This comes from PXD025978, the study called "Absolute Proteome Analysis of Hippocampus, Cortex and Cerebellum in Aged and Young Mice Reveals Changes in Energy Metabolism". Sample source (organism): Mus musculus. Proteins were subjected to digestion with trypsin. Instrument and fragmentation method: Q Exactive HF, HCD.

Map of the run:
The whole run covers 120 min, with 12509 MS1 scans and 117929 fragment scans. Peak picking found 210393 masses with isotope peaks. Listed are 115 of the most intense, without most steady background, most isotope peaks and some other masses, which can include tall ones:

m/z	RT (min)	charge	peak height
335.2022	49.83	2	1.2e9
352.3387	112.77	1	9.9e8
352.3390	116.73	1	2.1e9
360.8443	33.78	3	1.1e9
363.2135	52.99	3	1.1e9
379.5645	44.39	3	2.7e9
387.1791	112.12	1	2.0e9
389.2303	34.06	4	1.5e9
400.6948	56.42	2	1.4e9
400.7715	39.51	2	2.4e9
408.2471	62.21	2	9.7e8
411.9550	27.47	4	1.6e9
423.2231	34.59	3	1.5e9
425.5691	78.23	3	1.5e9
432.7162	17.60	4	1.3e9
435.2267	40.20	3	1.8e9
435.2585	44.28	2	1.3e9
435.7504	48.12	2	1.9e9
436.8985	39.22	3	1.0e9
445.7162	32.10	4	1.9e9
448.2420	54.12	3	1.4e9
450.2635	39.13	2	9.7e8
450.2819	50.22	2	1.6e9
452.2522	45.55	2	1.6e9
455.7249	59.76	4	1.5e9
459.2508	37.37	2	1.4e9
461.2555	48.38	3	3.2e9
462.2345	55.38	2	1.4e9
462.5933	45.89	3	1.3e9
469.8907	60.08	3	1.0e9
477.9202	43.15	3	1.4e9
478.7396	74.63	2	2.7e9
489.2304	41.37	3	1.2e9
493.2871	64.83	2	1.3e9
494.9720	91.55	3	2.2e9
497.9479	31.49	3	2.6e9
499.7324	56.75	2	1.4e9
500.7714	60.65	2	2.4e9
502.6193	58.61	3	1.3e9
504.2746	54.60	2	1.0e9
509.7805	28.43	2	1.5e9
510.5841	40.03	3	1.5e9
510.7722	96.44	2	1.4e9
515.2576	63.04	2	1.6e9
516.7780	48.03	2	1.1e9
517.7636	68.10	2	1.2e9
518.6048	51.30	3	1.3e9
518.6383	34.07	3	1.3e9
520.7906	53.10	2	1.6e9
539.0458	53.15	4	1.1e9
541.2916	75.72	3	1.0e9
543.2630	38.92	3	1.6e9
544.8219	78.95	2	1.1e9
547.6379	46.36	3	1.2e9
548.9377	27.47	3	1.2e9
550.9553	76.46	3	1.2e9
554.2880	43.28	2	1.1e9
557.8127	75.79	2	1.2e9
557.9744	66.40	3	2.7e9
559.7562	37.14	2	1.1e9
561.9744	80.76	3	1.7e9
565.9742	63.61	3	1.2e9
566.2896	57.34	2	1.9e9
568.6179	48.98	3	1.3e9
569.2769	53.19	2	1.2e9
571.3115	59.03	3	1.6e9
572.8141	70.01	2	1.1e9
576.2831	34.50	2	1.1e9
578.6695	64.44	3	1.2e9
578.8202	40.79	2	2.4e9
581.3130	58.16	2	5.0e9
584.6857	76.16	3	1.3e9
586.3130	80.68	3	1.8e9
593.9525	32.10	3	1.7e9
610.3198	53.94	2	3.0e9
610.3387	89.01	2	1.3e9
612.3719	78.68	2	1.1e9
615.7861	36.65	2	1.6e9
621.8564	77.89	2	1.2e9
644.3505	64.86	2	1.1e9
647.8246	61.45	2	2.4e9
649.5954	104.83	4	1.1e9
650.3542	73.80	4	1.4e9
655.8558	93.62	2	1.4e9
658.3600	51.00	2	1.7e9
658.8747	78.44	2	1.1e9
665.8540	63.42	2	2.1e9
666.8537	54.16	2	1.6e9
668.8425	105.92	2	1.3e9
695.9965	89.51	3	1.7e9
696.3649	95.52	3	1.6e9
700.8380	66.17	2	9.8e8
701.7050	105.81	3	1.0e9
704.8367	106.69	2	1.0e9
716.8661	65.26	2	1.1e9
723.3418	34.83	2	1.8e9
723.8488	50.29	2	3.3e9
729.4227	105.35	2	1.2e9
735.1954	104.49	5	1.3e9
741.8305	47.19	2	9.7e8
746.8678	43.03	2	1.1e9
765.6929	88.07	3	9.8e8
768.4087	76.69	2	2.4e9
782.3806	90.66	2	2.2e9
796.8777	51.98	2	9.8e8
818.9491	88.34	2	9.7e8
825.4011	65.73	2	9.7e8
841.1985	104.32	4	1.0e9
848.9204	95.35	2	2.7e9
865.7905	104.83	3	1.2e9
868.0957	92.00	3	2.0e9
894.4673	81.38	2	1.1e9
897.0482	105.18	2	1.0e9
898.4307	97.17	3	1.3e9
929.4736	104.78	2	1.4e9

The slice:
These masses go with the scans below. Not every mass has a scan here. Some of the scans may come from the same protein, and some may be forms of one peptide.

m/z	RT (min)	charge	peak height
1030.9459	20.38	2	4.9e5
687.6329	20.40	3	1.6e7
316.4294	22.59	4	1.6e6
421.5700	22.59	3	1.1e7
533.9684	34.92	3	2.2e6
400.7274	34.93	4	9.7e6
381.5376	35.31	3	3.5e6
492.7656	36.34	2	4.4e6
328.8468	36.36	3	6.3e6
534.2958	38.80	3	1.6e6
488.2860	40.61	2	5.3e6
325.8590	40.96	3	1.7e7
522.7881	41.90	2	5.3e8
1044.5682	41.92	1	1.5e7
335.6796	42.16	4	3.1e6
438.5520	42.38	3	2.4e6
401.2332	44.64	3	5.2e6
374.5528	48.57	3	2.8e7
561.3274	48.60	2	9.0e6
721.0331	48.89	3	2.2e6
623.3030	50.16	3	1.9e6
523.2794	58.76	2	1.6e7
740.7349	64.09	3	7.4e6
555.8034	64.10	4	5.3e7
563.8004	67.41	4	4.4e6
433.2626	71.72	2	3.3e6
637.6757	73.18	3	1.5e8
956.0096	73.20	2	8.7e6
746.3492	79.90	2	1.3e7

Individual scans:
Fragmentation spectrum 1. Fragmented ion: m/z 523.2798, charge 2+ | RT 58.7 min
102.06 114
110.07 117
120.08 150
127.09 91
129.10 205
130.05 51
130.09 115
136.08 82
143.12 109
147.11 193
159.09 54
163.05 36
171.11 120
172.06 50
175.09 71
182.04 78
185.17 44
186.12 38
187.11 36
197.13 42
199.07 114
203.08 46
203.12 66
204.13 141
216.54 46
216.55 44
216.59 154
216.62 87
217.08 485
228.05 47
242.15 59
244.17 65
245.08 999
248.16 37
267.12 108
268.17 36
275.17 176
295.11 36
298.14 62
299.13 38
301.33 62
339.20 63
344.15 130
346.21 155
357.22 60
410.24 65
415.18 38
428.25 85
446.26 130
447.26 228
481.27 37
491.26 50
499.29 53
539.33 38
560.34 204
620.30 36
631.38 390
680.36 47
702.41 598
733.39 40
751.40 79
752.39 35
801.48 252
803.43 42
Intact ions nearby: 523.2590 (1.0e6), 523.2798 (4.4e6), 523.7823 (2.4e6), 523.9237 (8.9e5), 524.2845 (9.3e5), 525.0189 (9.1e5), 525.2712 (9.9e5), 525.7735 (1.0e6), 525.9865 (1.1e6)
Best candidate: N(deam)EVAALTAAGK
How sure: 95%
Source protein: ATP synthase F(1) complex subunit gamma, mitochondrial (Atp5f1c, Q91VR2)
Explained peaks: 102.06 = imm. E, 129.10 = y1-H2O, 130.09 = y1-NH3, 143.12 = int(VA-CO), 147.11 = y1, 171.11 = int(VA), 186.12 = y2-H2O, 187.11 = y2-NH3, 204.13 = y2, 217.08 = a2, 228.05 = b2-NH3, 242.15 = int(VAA), 245.08 = b2, 275.17 = y3, 344.15 = b3, 346.21 = y4, 357.22 = int(AALT), 415.18 = b4, 447.26 = y5, 560.34 = y6, 631.38 = y7, 702.41 = y8, 801.48 = y9

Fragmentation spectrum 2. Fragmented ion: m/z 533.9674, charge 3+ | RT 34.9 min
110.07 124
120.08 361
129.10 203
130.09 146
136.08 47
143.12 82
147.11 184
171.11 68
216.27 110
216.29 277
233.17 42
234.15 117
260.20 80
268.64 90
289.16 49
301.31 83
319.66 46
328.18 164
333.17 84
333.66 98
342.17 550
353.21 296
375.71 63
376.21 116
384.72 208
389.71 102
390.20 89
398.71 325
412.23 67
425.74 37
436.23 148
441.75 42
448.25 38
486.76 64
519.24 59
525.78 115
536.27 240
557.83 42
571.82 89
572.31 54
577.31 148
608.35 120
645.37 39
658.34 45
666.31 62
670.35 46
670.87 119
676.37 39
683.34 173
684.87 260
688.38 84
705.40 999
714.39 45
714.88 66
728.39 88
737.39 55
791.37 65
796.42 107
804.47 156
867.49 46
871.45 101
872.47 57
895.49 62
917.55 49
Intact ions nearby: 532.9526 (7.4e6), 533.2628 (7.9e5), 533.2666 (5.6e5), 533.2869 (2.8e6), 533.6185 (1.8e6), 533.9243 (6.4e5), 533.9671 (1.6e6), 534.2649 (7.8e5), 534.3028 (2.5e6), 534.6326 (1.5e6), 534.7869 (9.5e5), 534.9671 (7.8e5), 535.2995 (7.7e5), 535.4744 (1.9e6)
Best candidate: QNRHFIVPASRFK
How sure: 99%
Source protein: Centromere protein V (Cenpv, Q9CXS4)
Explained peaks: 110.07 = imm. H, 120.08 = imm. F, 129.10 = y1-H2O, 130.09 = y1-NH3, 147.11 = y1, 268.64 = b4^2, 333.17 = b5-H2O^2, 333.66 = b5-NH3^2, 342.17 = b5^2, 353.21 = y6^2, 389.71 = b6-H2O^2, 390.20 = b6-NH3^2, 398.71 = b6^2, 412.23 = int(PASR), 448.25 = b7^2, 519.24 = b4-NH3, 536.27 = b4, 608.35 = y5, 666.31 = b5-NH3, 683.34 = b5, 688.38 = y6-NH3, 705.40 = y6, 796.42 = b6, 804.47 = y7, 867.49 = a7, 895.49 = b7, 917.55 = y8

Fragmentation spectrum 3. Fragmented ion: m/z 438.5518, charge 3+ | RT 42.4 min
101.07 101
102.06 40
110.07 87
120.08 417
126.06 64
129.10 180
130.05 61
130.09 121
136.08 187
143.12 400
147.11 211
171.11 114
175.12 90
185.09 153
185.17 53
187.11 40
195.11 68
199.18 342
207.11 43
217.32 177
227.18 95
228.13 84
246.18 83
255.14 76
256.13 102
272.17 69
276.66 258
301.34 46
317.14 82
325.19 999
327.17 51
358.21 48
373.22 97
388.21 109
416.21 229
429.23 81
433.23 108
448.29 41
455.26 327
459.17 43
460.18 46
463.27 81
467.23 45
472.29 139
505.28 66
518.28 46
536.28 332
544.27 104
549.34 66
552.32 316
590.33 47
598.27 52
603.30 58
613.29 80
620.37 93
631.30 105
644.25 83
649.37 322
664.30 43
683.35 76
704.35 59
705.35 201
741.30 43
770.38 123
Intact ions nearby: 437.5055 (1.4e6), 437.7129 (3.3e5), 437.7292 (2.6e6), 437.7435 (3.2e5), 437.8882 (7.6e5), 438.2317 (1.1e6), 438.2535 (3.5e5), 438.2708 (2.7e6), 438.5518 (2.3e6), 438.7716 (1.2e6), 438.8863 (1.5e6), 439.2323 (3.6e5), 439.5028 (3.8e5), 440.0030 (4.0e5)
Best candidate: RCGVQSFYTPR
How sure: 99%
Source protein: Centromere protein V (Cenpv, Q9CXS4)
Explained peaks: 101.07 = imm. Q, 120.08 = imm. F, 136.08 = imm. Y, 175.12 = y1, 255.14 = y2-NH3, 272.17 = y2, 317.14 = b3, 373.22 = y3, 388.21 = a4, 416.21 = b4, 518.28 = y4-H2O, 536.28 = y4, 544.27 = b5, 613.29 = b6-H2O, 631.30 = b6, 683.35 = y5, 770.38 = y6

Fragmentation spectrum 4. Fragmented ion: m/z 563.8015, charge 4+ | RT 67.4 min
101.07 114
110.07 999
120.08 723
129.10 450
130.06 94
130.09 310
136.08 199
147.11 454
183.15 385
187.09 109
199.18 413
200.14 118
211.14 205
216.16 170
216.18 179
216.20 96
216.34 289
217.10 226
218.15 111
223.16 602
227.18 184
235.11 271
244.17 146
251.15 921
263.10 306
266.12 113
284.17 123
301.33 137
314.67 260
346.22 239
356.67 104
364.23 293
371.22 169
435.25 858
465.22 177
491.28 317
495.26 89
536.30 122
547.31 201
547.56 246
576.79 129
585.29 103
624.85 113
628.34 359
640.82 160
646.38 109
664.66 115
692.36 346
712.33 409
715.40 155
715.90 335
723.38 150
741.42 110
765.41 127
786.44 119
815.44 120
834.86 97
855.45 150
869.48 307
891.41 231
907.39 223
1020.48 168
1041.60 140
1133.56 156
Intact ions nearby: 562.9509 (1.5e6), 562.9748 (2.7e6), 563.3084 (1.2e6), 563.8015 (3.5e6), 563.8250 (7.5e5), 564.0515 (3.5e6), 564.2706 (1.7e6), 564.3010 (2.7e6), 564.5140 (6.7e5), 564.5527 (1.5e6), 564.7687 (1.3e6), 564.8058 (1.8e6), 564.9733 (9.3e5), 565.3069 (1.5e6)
Best candidate: HLIIGVSSDRGLC(diox)GAIHSSVAK
How sure: 40%
Could also be: something unlisted (60%)
Source protein: ATP synthase F(1) complex subunit gamma, mitochondrial (Atp5f1c, Q91VR2), if the peptide is right
Explained peaks: 110.07 = imm. H, 129.10 = y1-H2O, 130.09 = y1-NH3, 147.11 = y1, 199.18 = int(LI-CO), 200.14 = y2-H2O, 218.15 = y2, 223.16 = a2, 227.18 = int(LI), 251.15 = b2, 314.67 = y6^2, 346.22 = b3-H2O, 364.23 = b3, 371.22 = y7^2, 435.25 = y9^2, 491.28 = y5, 624.85 = b12^2, 628.34 = y6, 692.36 = b13^2, 869.48 = y9

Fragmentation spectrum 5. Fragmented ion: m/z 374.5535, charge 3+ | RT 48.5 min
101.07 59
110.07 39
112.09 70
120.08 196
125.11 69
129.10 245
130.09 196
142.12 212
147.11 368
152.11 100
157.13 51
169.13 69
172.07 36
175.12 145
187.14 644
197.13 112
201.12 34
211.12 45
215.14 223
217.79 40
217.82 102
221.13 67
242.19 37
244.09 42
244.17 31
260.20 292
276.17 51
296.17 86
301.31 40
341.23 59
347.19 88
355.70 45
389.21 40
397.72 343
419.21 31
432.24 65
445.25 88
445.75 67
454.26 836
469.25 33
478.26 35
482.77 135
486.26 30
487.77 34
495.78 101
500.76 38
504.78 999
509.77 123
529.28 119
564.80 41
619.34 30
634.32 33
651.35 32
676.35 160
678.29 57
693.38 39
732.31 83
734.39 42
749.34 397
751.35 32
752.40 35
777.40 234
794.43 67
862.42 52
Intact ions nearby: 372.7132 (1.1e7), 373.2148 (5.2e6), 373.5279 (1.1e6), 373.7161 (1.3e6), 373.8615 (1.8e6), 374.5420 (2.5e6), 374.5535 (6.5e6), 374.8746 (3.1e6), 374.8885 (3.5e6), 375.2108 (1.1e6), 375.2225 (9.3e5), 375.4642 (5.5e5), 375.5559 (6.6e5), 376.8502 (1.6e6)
Best candidate: LTLTFNRTR
How sure: 99%
Source protein: ATP synthase F(1) complex subunit gamma, mitochondrial (Atp5f1c, Q91VR2)
Explained peaks: 112.09 = imm. R-NH3, 120.08 = imm. F, 175.12 = y1, 187.14 = a2, 197.13 = b2-H2O, 215.14 = b2, 276.17 = y2, 347.19 = y5^2, 389.21 = y6-NH3^2, 397.72 = y6^2, 445.25 = y7-H2O^2, 445.75 = y7-NH3^2, 454.26 = y7^2, 495.78 = y8-H2O^2, 504.78 = y8^2, 529.28 = y4-NH3, 676.35 = y5-NH3, 693.38 = y5, 777.40 = y6-NH3, 794.43 = y6

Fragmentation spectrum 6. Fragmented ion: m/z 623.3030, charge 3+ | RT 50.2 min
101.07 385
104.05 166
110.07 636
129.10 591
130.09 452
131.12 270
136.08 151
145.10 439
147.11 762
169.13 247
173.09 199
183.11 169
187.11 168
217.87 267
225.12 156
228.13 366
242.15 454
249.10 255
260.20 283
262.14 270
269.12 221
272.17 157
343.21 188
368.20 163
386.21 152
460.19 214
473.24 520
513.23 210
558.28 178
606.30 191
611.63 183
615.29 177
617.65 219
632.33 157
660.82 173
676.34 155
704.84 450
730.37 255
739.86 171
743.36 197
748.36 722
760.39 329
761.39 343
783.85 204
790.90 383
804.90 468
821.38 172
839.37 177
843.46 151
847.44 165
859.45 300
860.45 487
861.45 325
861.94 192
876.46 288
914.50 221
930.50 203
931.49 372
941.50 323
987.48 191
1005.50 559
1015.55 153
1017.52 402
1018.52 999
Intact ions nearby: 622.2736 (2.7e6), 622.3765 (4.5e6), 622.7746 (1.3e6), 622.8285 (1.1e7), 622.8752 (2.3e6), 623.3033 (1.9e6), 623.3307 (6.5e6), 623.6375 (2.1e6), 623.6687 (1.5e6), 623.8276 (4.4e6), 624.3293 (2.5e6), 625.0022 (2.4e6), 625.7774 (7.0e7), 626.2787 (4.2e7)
Best candidate: QHTDSFHTALGSLPNDK
How sure: 90%
Source protein: Importin-4 (Ipo4, Q8VI75)
Explained peaks: 101.07 = a1, 110.07 = imm. H, 129.10 = y1-H2O, 130.09 = y1-NH3, 147.11 = y1, 249.10 = b2-NH3, 262.14 = y2, 473.24 = y4, 513.23 = b9^2, 730.37 = y7, 843.46 = y8, 914.50 = y9, 1015.55 = y10
Further peaks fit a co-eluting peptide: LQESLM(ox)SVAPR, 2+, precursor 623.83. Ions: 242.15 = b2, 272.17 = y2, 343.21 = y3, 676.34 = y6, 876.46 = y8, 1005.50 = y9

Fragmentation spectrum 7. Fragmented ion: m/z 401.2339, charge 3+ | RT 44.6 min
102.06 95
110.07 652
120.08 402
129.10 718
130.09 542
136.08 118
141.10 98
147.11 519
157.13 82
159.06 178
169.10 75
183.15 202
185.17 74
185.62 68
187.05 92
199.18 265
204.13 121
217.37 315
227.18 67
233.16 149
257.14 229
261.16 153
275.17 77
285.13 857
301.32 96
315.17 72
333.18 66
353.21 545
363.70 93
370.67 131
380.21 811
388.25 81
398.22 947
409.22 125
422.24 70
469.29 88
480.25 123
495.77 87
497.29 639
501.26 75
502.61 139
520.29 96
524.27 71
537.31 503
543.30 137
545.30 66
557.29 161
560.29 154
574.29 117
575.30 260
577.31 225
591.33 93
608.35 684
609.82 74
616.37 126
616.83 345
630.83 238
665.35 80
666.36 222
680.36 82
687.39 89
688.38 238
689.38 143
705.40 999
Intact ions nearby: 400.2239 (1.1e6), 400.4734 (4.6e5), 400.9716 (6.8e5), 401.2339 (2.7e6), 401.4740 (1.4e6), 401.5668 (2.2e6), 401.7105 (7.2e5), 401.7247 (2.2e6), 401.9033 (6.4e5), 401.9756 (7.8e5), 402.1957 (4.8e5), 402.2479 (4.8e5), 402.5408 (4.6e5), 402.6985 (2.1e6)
Relative to scan 2, the neutral mass is about 398.20 Da lighter. Shared peaks include that scan's y1, y5, y6 and y6^2. Moved by the same mass: that scan's b5 to 285.13 (b2 here), b6 to 398.22 (b3 here), b7 to 497.29 (b4 here).
Best candidate: HFIVPASRFK
How sure: 99%
Source protein: Centromere protein V (Cenpv, Q9CXS4)
Explained peaks: 110.07 = imm. H, 120.08 = imm. F, 129.10 = y1-H2O, 130.09 = y1-NH3, 141.10 = int(PA-CO), 147.11 = y1, 169.10 = int(PA), 233.16 = int(FI-CO), 257.14 = a2, 261.16 = int(FI), 285.13 = b2, 353.21 = y6^2, 380.21 = b3-H2O, 398.22 = b3, 469.29 = a4, 497.29 = b4, 520.29 = y4-NH3, 537.31 = y4, 591.33 = y5-NH3, 608.35 = y5, 688.38 = y6-NH3, 705.40 = y6

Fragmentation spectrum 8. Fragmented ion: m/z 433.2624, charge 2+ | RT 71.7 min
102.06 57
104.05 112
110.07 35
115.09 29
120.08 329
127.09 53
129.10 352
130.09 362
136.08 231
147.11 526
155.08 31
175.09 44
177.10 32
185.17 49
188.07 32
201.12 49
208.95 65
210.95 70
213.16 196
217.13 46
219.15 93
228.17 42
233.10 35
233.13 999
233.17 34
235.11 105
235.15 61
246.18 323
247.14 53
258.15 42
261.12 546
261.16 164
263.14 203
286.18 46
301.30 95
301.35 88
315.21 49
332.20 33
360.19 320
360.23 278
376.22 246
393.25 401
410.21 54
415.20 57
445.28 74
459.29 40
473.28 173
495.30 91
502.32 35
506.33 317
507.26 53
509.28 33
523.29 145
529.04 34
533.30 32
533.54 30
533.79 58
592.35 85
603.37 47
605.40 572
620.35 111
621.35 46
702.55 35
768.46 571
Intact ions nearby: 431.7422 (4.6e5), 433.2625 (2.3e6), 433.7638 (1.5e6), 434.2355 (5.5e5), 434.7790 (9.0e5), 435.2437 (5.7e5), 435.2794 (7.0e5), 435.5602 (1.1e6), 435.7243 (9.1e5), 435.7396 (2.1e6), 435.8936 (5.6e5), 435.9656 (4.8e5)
Best candidate: unknown

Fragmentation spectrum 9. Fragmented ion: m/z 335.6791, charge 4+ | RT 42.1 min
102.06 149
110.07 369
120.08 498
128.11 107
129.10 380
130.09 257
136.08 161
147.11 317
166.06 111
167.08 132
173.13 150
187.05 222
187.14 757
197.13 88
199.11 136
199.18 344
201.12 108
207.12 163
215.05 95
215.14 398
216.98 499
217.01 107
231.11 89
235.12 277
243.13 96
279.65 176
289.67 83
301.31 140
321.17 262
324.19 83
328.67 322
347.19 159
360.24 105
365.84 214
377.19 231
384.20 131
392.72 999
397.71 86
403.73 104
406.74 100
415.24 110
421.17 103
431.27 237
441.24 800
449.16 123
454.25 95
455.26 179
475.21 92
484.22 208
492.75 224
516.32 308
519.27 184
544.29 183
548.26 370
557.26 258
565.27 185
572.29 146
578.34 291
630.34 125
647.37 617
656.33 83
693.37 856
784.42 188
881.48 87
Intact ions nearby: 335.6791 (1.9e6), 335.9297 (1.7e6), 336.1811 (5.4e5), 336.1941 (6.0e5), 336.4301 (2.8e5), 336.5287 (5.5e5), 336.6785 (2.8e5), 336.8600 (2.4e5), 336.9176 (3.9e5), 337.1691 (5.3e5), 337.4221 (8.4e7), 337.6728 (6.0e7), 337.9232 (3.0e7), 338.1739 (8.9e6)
Best candidate: LLECPHMNVRK
How sure: 99%
Source protein: Importin-4 (Ipo4, Q8VI75)
Explained peaks: 102.06 = imm. E, 110.07 = imm. H, 129.10 = y1-H2O, 130.09 = y1-NH3, 147.11 = y1, 199.18 = a2, 324.19 = y5^2, 384.20 = y6-NH3^2, 392.72 = y6^2, 441.24 = y7^2, 492.75 = y8^2, 516.32 = y4, 548.26 = y9-H2O^2, 557.26 = y9^2, 630.34 = y5-NH3, 647.37 = y5, 784.42 = y6, 881.48 = y7

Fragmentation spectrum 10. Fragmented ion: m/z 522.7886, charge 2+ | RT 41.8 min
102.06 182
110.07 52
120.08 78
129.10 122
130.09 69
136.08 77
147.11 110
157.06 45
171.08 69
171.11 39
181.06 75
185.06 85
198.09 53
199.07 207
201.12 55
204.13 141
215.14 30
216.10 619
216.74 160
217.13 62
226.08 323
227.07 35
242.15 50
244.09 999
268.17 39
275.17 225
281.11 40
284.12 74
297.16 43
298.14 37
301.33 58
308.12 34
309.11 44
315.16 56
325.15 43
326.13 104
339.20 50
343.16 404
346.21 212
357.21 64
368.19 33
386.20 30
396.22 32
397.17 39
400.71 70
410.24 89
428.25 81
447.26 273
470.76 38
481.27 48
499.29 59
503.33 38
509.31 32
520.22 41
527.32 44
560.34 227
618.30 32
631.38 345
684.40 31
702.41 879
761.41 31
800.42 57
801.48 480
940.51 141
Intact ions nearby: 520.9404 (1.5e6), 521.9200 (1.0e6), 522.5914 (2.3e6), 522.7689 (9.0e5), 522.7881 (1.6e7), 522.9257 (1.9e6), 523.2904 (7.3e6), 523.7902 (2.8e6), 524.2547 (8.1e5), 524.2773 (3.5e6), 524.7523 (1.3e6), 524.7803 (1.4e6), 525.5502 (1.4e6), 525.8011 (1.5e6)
Compared with scan 1, the neutral mass is about 0.98 Da lighter. Recurring here: scan 1's y2, y3, y4, y5, y6, y7, y8 and y9. Moved by the same mass: scan 1's b2 to 244.09, b3 to 343.16.
Best candidate: NEVAALTAAGK
How sure: 99%
Source protein: ATP synthase F(1) complex subunit gamma, mitochondrial (Atp5f1c, Q91VR2)
Explained peaks: 102.06 = imm. E, 129.10 = y1-H2O, 130.09 = y1-NH3, 147.11 = y1, 171.11 = int(VA), 204.13 = y2, 215.14 = int(LT), 216.10 = a2, 226.08 = b2-H2O, 227.07 = b2-NH3, 242.15 = int(VAA), 244.09 = b2, 275.17 = y3, 315.16 = a3, 325.15 = b3-H2O, 326.13 = b3-NH3, 343.16 = b3, 346.21 = y4, 357.21 = int(AALT), 397.17 = b4-NH3, 447.26 = y5, 560.34 = y6, 631.38 = y7, 684.40 = y8-H2O, 702.41 = y8, 801.48 = y9

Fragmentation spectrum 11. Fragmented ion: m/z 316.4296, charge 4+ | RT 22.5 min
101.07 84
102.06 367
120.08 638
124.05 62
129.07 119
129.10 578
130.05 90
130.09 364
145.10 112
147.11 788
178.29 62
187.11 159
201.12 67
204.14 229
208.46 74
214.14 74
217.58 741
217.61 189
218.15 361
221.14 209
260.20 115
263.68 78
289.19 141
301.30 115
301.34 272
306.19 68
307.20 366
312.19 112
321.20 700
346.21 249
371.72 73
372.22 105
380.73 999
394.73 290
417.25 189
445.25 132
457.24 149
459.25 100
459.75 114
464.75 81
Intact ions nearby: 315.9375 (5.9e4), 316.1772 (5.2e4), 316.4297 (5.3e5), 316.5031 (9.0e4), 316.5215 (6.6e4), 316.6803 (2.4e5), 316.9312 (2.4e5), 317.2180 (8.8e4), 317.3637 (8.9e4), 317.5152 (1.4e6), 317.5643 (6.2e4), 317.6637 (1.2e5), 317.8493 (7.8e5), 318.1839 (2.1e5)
Best candidate: RQRLSFEGAAK
How sure: 99%
Source protein: Centromere protein V (Cenpv, Q9CXS4)
Explained peaks: 101.07 = imm. Q, 102.06 = imm. E, 120.08 = imm. F, 129.07 = int(GA), 129.10 = y1-H2O, 130.09 = y1-NH3, 145.10 = y3^2, 147.11 = y1, 201.12 = y2-NH3, 218.15 = y2, 221.14 = b3^2, 289.19 = y3, 312.19 = b5-H2O^2, 321.20 = b5^2, 346.21 = y4, 394.73 = b6^2, 457.24 = y5-H2O, 459.25 = b7^2

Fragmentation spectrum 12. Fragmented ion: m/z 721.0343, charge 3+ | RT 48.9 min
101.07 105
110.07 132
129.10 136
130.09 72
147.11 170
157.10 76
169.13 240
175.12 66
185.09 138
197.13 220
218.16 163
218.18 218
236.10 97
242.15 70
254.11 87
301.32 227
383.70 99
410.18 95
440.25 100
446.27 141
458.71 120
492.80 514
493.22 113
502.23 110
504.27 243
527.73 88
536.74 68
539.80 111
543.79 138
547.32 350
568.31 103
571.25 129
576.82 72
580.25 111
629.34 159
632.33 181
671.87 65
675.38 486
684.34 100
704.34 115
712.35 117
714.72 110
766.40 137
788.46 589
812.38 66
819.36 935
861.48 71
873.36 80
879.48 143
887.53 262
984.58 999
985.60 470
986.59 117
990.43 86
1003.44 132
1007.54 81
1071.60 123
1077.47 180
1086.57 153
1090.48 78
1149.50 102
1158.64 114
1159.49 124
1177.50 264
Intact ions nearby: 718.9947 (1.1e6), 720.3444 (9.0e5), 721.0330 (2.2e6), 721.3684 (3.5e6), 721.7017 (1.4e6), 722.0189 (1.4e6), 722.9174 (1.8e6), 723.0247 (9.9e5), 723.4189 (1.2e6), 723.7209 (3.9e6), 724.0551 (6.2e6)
Best candidate: ASQRSSSDPSSSPVLQTSLAR
How sure: 99%
Source protein: Importin-4 (Ipo4, Q8VI75)
Explained peaks: 101.07 = imm. Q, 157.10 = int(PS-CO), 169.13 = int(PV-CO), 175.12 = y1, 185.09 = int(PS), 197.13 = int(PV), 242.15 = int(LQ), 410.18 = b8^2, 446.27 = y4, 458.71 = b9^2, 492.80 = y9^2, 493.22 = b10-H2O^2, 502.23 = b10^2, 536.74 = b11-H2O^2, 547.32 = y5, 580.25 = b12-H2O^2, 671.87 = y13^2, 675.38 = y6, 704.34 = b7, 788.46 = y7, 819.36 = b8, 887.53 = y8, 984.58 = y9, 1003.44 = b10, 1071.60 = y10, 1090.48 = b11, 1158.64 = y11, 1159.49 = b12-H2O, 1177.50 = b12

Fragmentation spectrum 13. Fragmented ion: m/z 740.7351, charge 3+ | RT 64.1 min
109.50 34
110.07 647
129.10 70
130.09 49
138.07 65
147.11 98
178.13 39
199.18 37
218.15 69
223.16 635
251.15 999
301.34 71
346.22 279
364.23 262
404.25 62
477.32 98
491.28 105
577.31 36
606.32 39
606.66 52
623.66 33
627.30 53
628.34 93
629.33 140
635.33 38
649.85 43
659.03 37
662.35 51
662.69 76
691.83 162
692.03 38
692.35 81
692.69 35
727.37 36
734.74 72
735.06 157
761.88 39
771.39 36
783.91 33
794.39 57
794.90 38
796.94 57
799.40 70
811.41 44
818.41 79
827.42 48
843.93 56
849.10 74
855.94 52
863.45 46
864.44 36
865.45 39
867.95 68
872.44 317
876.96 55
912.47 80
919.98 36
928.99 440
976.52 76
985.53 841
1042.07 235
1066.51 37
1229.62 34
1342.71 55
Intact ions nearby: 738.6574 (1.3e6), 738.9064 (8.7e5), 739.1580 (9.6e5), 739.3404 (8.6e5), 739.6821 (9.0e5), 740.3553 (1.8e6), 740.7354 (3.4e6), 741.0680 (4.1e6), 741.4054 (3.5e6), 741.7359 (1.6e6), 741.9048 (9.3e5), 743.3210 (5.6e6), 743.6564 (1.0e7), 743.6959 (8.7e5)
Best candidate: HLIIGVSSDRGLCGAIHSSVAK
How sure: 99%
Source protein: ATP synthase F(1) complex subunit gamma, mitochondrial (Atp5f1c, Q91VR2)
Explained peaks: 110.07 = imm. H, 129.10 = y1-H2O, 130.09 = y1-NH3, 147.11 = y1, 218.15 = y2, 223.16 = a2, 251.15 = b2, 346.22 = b3-H2O, 364.23 = b3, 404.25 = y4, 477.32 = b4, 491.28 = y5, 628.34 = y6, 649.85 = y13^2, 734.74 = precursor-H2O^3, 735.06 = precursor-NH3^3, 794.39 = y16^2, 796.94 = b16^2, 843.93 = y17^2, 872.44 = y18^2, 919.98 = y19-H2O^2, 928.99 = y19^2, 976.52 = y20-H2O^2, 985.53 = y20^2, 1042.07 = y21^2

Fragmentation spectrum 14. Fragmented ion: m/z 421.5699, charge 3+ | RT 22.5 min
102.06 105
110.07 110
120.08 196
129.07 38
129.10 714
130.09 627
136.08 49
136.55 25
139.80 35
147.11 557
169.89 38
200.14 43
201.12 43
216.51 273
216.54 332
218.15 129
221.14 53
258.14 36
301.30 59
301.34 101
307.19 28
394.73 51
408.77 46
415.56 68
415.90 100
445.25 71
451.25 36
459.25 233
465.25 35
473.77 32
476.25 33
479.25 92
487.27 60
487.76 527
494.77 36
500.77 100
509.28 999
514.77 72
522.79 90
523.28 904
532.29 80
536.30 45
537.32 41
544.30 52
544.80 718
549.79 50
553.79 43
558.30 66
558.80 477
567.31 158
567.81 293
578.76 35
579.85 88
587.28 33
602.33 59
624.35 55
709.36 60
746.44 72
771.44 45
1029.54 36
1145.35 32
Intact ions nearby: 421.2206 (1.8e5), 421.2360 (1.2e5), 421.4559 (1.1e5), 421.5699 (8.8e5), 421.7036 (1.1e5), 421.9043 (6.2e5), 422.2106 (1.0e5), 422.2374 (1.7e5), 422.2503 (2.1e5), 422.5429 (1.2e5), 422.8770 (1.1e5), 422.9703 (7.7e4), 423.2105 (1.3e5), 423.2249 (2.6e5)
Same neutral mass as scan 11, at another charge and at about the same time. Recurring here: that scan's b3^2, b6^2, b7^2, y1 and y2.
Best candidate: RQRLSFEGAAK
How sure: 99%
Source protein: Centromere protein V (Cenpv, Q9CXS4)
Explained peaks: 102.06 = imm. E, 120.08 = imm. F, 129.07 = int(GA), 129.10 = y1-H2O, 130.09 = y1-NH3, 147.11 = y1, 200.14 = y2-H2O, 201.12 = y2-NH3, 218.15 = y2, 221.14 = b3^2, 394.73 = b6^2, 415.56 = precursor-H2O^3, 415.90 = precursor-NH3^3, 459.25 = b7^2, 479.25 = b8-NH3^2, 487.76 = b8^2, 514.77 = b9-NH3^2, 523.28 = b9^2, 544.80 = y10-H2O^2, 558.80 = b10^2

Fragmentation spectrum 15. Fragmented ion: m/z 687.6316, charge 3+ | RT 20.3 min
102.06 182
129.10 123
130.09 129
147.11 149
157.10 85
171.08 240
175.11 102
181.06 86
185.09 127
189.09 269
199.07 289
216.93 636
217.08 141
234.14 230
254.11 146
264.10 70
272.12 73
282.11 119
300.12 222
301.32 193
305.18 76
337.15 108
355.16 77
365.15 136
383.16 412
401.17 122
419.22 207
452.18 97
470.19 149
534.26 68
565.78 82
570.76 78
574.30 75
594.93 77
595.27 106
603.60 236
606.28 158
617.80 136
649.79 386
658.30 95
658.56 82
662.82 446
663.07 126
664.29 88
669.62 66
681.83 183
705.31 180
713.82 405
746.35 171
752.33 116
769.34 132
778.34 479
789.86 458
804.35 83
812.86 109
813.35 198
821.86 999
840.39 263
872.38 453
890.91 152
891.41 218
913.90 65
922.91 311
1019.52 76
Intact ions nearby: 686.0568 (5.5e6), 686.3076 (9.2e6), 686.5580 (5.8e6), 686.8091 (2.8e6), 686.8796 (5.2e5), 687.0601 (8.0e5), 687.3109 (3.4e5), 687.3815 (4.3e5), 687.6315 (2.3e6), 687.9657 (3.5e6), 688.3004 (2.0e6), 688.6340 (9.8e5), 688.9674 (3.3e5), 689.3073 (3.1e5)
Best candidate: ESTTSEQSARMTAM(ox)DNASK
How sure: 95%
Source protein: ATP synthase F(1) complex subunit gamma, mitochondrial (Atp5f1c, Q91VR2)
Explained peaks: 102.06 = a1, 129.10 = y1-H2O, 130.09 = y1-NH3, 147.11 = y1, 189.09 = a2, 199.07 = b2-H2O, 217.08 = b2, 234.14 = y2, 300.12 = b3-H2O, 305.18 = y3, 401.17 = b4-H2O, 419.22 = y4, 534.26 = y5, 570.76 = y10^2, 606.28 = y11^2, 617.80 = y12-CH4SO^2, 649.79 = y12^2, 681.83 = y13-CH4SO^2, 705.31 = y13-NH3^2, 713.82 = y13^2, 746.35 = y14-CH4SO^2, 752.33 = y7, 769.34 = y14-H2O^2, 778.34 = y14^2, 789.86 = y15-CH4SO^2, 812.86 = y15-H2O^2, 813.35 = y15-NH3^2, 821.86 = y15^2, 840.39 = y16-CH4SO^2, 872.38 = y16^2, 890.91 = y17-CH4SO^2, 891.41 = y17-CH4SO^2 iso1, 913.90 = y17-H2O^2, 922.91 = y17^2

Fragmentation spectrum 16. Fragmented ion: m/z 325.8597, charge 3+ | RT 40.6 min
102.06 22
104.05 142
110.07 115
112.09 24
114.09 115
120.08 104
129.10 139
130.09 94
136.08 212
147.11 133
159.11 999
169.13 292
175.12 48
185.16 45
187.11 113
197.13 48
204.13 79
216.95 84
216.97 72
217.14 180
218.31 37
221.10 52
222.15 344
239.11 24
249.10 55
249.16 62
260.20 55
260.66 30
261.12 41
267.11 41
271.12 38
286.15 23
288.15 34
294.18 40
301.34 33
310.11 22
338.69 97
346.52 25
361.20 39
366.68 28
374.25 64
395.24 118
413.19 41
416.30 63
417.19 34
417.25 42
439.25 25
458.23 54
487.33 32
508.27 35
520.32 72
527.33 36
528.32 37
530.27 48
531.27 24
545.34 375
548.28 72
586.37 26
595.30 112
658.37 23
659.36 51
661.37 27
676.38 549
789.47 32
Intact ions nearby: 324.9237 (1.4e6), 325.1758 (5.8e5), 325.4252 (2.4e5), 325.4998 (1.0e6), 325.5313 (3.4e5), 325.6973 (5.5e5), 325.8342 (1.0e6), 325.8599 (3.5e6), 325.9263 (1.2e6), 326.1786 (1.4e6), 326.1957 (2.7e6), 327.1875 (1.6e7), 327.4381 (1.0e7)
Best candidate: SVLMERLK
How sure: 99%
Source protein: Scaffold attachment factor B1 (Safb, D3YXK2)
Explained peaks: 102.06 = imm. E, 104.05 = imm. M, 112.09 = imm. R-NH3, 129.10 = y1-H2O, 130.09 = y1-NH3, 147.11 = y1, 159.11 = a2, 187.11 = b2, 260.20 = y2, 286.15 = int(ER), 338.69 = y5^2, 395.24 = y6^2, 416.30 = y3, 417.19 = int(MER), 527.33 = y4-H2O, 528.32 = y4-NH3, 530.27 = int(LMER), 545.34 = y4, 658.37 = y5-H2O, 659.36 = y5-NH3, 676.38 = y5, 789.47 = y6

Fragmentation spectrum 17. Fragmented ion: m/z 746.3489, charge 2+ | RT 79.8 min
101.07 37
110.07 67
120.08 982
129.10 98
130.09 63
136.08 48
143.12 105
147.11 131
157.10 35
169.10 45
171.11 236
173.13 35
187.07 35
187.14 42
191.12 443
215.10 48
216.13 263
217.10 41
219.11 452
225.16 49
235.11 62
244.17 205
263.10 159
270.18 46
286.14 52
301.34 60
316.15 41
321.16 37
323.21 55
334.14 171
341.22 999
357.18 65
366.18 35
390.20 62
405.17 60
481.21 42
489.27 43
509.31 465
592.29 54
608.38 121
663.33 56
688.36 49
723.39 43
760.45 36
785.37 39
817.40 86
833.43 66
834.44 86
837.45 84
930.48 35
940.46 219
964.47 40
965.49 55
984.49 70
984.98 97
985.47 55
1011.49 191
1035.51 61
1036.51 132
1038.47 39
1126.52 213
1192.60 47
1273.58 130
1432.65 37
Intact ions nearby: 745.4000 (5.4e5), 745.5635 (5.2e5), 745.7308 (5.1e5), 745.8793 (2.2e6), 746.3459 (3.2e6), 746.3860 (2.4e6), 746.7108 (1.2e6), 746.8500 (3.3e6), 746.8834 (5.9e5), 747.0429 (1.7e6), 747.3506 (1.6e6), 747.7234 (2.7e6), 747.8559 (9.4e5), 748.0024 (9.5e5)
Best candidate: FAFDACNDVPAPPK
How sure: 99%
Source protein: Scaffold attachment factor B1 (Safb, D3YXK2) (or a close relative)
Explained peaks: 120.08 = imm. F, 129.10 = y1-H2O, 130.09 = y1-NH3, 147.11 = y1, 169.10 = int(PA), 191.12 = a2, 215.10 = int(DV), 219.11 = b2, 235.11 = int(FD-CO), 244.17 = y2, 263.10 = int(FD), 323.21 = y3-H2O, 334.14 = int(AFD), 341.22 = y3, 366.18 = b3, 405.17 = int(AFDA), 481.21 = b4, 509.31 = y5, 608.38 = y6, 837.45 = y8, 940.46 = y9, 1011.49 = y10, 1126.52 = y11, 1273.58 = y12
Further peaks fit a co-eluting peptide: ADIGVAMGIAGSDVSK, 2+, precursor 745.88. Ions: 187.07 = b2, 357.18 = b4, 592.29 = y6, 663.33 = y7, 833.43 = y9, 964.47 = y10, 1035.51 = y11

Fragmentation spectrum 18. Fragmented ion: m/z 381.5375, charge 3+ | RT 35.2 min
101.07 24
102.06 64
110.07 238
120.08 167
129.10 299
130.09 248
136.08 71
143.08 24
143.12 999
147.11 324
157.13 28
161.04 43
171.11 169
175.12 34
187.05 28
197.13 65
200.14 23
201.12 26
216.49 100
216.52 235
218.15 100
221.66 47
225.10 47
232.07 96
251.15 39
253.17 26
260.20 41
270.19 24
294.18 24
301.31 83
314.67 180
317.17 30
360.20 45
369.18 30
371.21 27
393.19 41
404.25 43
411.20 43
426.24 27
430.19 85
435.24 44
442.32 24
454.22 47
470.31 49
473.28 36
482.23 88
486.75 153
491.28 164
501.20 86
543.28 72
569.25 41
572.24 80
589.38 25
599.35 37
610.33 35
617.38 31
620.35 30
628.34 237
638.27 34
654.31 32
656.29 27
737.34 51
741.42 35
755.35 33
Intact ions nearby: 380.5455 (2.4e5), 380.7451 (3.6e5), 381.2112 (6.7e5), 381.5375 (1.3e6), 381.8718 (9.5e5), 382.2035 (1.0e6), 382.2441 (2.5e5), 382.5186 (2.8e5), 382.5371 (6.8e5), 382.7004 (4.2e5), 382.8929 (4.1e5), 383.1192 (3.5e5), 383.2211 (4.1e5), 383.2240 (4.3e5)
Against scan 13, the neutral mass is about 1077.59 Da lighter. Shared peaks include scan 13's y1, y2, y4, y5 and y6.
Best candidate: GLCGAIHSSVAK
How sure: 99%
Source protein: ATP synthase F(1) complex subunit gamma, mitochondrial (Atp5f1c, Q91VR2)
Explained peaks: 110.07 = imm. H, 129.10 = y1-H2O, 130.09 = y1-NH3, 143.12 = a2, 147.11 = y1, 161.04 = int(CG), 171.11 = b2, 200.14 = y2-H2O, 201.12 = y2-NH3, 218.15 = y2, 225.10 = int(HS), 232.07 = int(CGA), 251.15 = int(IH), 314.67 = y6^2, 371.21 = y7^2, 404.25 = y4, 411.20 = int(HSSV), 426.24 = y9-H2O^2, 435.24 = y9^2, 454.22 = b10-H2O^2, 473.28 = y5-H2O, 486.75 = y10^2, 491.28 = y5, 610.33 = y6-H2O, 628.34 = y6, 741.42 = y7

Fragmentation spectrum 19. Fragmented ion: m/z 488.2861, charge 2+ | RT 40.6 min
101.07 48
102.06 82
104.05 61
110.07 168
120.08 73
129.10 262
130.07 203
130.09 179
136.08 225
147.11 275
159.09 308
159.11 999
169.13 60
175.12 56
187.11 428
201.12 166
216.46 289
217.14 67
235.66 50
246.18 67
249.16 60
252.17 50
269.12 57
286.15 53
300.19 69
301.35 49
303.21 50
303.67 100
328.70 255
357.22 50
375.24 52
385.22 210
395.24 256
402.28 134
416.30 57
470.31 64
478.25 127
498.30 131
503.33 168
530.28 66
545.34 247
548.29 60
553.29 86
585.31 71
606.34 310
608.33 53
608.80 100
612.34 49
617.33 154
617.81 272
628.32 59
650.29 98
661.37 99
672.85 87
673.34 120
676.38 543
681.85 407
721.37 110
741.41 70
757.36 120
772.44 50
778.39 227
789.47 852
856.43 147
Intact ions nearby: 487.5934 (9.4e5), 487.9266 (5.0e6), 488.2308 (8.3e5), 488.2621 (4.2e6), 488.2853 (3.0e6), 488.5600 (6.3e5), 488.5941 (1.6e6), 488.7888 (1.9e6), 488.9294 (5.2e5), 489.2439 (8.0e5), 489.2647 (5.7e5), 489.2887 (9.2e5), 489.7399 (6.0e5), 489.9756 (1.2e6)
Same neutral mass as scan 16, at another charge and at about the same time. Shared peaks include that scan's b2, y1, y3, y4, y5, y6 and y6^2.
Best candidate: SVLMERLK
How sure: 99%
Source protein: Scaffold attachment factor B1 (Safb, D3YXK2)
Explained peaks: 102.06 = imm. E, 104.05 = imm. M, 129.10 = y1-H2O, 130.09 = y1-NH3, 147.11 = y1, 159.11 = a2, 187.11 = b2, 300.19 = b3, 395.24 = y6^2, 416.30 = y3, 530.28 = int(LMER), 545.34 = y4, 676.38 = y5, 772.44 = y6-NH3, 789.47 = y6

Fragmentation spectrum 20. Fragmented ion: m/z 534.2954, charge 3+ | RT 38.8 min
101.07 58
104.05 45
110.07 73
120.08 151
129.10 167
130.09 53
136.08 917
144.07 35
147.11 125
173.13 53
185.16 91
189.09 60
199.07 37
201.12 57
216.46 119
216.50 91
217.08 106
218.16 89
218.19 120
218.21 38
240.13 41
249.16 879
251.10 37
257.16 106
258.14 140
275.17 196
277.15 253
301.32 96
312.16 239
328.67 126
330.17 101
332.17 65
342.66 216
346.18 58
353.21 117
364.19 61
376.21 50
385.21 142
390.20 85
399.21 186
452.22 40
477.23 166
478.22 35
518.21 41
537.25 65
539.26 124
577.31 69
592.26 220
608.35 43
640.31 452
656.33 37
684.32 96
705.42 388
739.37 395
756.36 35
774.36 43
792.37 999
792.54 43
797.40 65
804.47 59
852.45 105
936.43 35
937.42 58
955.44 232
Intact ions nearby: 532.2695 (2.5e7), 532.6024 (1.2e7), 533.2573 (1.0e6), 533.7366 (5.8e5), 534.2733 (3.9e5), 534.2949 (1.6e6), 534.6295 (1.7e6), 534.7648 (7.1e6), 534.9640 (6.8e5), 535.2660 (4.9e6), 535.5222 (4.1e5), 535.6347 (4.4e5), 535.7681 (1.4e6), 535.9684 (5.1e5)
Relative to scan 2, this peptide measures about 0.98 Da heavier. The peaks in common include that scan's y1, y5, y6, y6^2 and y7. Moved by the same mass, divided by the ion's charge: scan 2's b4 to 537.25, b5 to 684.32, b5^2 to 342.66, b6 to 797.40, b6^2 to 399.21.
Best candidate: QN(deam)RHFIVPASRFK
How sure: 95%
Source protein: Centromere protein V (Cenpv, Q9CXS4)
Explained peaks: 101.07 = a1, 110.07 = imm. H, 120.08 = imm. F, 129.10 = y1-H2O, 130.09 = y1-NH3, 147.11 = y1, 277.15 = y2-NH3, 342.66 = b5^2, 353.21 = y6^2, 390.20 = b6-H2O^2, 399.21 = b6^2, 537.25 = b4, 608.35 = y5, 656.33 = a5, 684.32 = b5, 705.42 = y6, 797.40 = b6, 804.47 = y7

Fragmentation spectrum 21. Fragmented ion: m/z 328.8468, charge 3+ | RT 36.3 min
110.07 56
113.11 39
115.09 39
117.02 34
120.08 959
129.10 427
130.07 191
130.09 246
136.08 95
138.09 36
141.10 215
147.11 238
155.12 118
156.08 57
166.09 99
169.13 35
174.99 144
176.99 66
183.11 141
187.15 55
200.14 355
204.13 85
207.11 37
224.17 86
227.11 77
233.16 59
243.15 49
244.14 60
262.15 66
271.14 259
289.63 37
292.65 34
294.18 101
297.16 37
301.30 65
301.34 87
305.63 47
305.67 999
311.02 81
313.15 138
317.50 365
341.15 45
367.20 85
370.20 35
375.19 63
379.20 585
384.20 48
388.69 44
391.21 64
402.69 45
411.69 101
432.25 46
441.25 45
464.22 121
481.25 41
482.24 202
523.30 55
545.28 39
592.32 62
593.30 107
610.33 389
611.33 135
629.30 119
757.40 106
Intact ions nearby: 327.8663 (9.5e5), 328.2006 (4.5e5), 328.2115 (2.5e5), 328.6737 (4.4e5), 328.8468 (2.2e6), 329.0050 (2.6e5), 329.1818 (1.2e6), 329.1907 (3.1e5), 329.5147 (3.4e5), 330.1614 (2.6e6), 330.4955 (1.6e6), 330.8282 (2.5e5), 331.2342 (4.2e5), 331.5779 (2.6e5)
Best candidate: NLFSRYGK
How sure: 99%
Source protein: Scaffold attachment factor B1 (Safb, D3YXK2)
Explained peaks: 120.08 = imm. F, 129.10 = y1-H2O, 130.09 = y1-NH3, 136.08 = imm. Y, 147.11 = y1, 200.14 = a2, 204.13 = y2, 244.14 = int(SR), 262.15 = y4^2, 297.16 = y5-NH3^2, 305.67 = y5^2, 367.20 = y3, 370.20 = y6-H2O^2, 379.20 = y6^2, 391.21 = int(FSR), 464.22 = int(SRYG), 523.30 = y4, 592.32 = y5-H2O, 593.30 = y5-NH3, 610.33 = y5, 757.40 = y6

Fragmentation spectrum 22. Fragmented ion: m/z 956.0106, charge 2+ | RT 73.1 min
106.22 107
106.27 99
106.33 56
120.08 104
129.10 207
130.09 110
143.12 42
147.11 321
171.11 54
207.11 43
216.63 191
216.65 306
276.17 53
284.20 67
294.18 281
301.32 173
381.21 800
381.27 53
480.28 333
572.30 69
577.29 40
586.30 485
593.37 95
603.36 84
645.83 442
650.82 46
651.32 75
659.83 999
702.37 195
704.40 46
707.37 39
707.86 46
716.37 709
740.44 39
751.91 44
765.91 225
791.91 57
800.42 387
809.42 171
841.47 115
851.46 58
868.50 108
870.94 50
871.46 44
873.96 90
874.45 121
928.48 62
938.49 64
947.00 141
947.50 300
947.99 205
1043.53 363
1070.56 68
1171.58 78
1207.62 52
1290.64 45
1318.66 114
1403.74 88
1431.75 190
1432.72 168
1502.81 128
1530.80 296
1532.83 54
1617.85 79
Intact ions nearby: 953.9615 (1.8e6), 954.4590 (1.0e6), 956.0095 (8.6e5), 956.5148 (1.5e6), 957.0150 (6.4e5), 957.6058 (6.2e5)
Best candidate: GILYRTHSDQFLVSFK
How sure: 99%
Source protein: ATP synthase F(1) complex subunit gamma, mitochondrial (Atp5f1c, Q91VR2)
Explained peaks: 120.08 = imm. F, 129.10 = y1-H2O, 130.09 = y1-NH3, 143.12 = a2, 147.11 = y1, 171.11 = b2, 276.17 = y2-H2O, 284.20 = b3, 294.18 = y2, 381.21 = y3, 480.28 = y4, 577.29 = b10-H2O^2, 586.30 = b10^2, 593.37 = y5, 603.36 = b5, 645.83 = y11-H2O^2, 650.82 = b11-H2O^2, 651.32 = b11-NH3^2, 659.83 = b11^2, 704.40 = b6, 707.37 = b12-H2O^2, 707.86 = b12-NH3^2, 716.37 = b12^2, 740.44 = y6, 765.91 = b13^2, 800.42 = b14-H2O^2, 809.42 = b14^2, 841.47 = b7, 851.46 = y7-NH3, 868.50 = y7, 873.96 = b15-H2O^2, 874.45 = b15-NH3^2, 947.00 = precursor-H2O^2, 947.50 = precursor-NH3^2, 1043.53 = b9, 1070.56 = y9, 1171.58 = b10, 1207.62 = y10, 1290.64 = y11-H2O, 1318.66 = b11, 1403.74 = a12, 1431.75 = b12, 1502.81 = a13, 1530.80 = b13, 1617.85 = b14

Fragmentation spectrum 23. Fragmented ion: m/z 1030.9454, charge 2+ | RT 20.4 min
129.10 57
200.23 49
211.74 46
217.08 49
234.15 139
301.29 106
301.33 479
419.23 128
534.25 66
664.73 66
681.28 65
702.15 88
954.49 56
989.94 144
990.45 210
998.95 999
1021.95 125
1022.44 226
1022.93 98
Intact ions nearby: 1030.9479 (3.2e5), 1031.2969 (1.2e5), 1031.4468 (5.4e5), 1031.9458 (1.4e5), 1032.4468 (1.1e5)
Best candidate: ESTTSEQSARMTAM(ox)DNASK
How sure: 45%
Could also be: ESTTSEQSARM(ox)TAMDNASK (45%)
Source protein: ATP synthase F(1) complex subunit gamma, mitochondrial (Atp5f1c, Q91VR2)
Explained peaks under the best match: 129.10 = y1-H2O, 217.08 = b2, 234.15 = y2, 419.23 = y4, 534.25 = y5, 681.28 = y6, 998.95 = precursor-CH4SO^2, 1021.95 = precursor-H2O^2, 1022.44 = precursor-NH3^2

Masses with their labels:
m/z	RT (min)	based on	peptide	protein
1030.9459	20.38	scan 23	ESTTSEQSARMTAM(ox)DNASK (site uncertain)	Atp5f1c
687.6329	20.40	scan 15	ESTTSEQSARMTAM(ox)DNASK	Atp5f1c
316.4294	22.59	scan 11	RQRLSFEGAAK	Cenpv
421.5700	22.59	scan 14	RQRLSFEGAAK	Cenpv
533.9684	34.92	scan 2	QNRHFIVPASRFK	Cenpv
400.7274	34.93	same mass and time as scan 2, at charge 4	QNRHFIVPASRFK	Cenpv
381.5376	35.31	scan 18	GLCGAIHSSVAK	Atp5f1c
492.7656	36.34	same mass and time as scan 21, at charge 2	NLFSRYGK	Safb
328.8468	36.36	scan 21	NLFSRYGK	Safb
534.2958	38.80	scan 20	QN(deam)RHFIVPASRFK	Cenpv
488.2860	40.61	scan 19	SVLMERLK	Safb
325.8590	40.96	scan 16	SVLMERLK	Safb
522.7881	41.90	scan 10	NEVAALTAAGK	Atp5f1c
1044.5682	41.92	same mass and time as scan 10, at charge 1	NEVAALTAAGK	Atp5f1c
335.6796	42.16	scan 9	LLECPHMNVRK	Ipo4
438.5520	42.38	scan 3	RCGVQSFYTPR	Cenpv
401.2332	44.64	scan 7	HFIVPASRFK	Cenpv
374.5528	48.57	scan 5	LTLTFNRTR	Atp5f1c
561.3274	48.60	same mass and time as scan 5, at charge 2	LTLTFNRTR	Atp5f1c
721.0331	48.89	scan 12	ASQRSSSDPSSSPVLQTSLAR	Ipo4
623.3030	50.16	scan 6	QHTDSFHTALGSLPNDK	Ipo4
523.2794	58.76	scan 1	N(deam)EVAALTAAGK	Atp5f1c
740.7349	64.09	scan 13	HLIIGVSSDRGLCGAIHSSVAK	Atp5f1c
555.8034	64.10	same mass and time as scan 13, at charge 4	HLIIGVSSDRGLCGAIHSSVAK	Atp5f1c
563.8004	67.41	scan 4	HLIIGVSSDRGLC(diox)GAIHSSVAK (only a guess)	Atp5f1c, if the peptide is right
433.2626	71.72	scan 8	unknown	-
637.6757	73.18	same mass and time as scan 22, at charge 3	GILYRTHSDQFLVSFK	Atp5f1c
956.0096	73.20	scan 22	GILYRTHSDQFLVSFK	Atp5f1c
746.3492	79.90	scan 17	FAFDACNDVPAPPK	Safb (or a close relative)

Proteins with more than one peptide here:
- Scans 1, 5, 10, 13, 15, 18, 22 and 23: 6 peptides of ATP synthase F(1) complex subunit gamma, mitochondrial (Atp5f1c, Q91VR2). These scans cover residues 91-112, 116-126, 139-154, 244-262 and 271-279 of its 298 residues. Scan 4 may belong here too.
- Scans 2, 3, 7, 11, 14 and 20: 4 peptides of Centromere protein V (Cenpv, Q9CXS4). These scans cover residues 101-111, 158-170 and 195-205 of its 252 residues.
- Scans 6, 9 and 12: 3 peptides of Importin-4 (Ipo4, Q8VI75). These scans cover residues 706-716, 732-752 and 1055-1071 of its 1082 residues.
- Scans 16, 17, 19 and 21: 3 peptides of Scaffold attachment factor B1 (Safb, D3YXK2). These scans cover residues 55-62, 379-392 and 446-453 of its 937 residues. 1 of the peptides could also come from a close relative.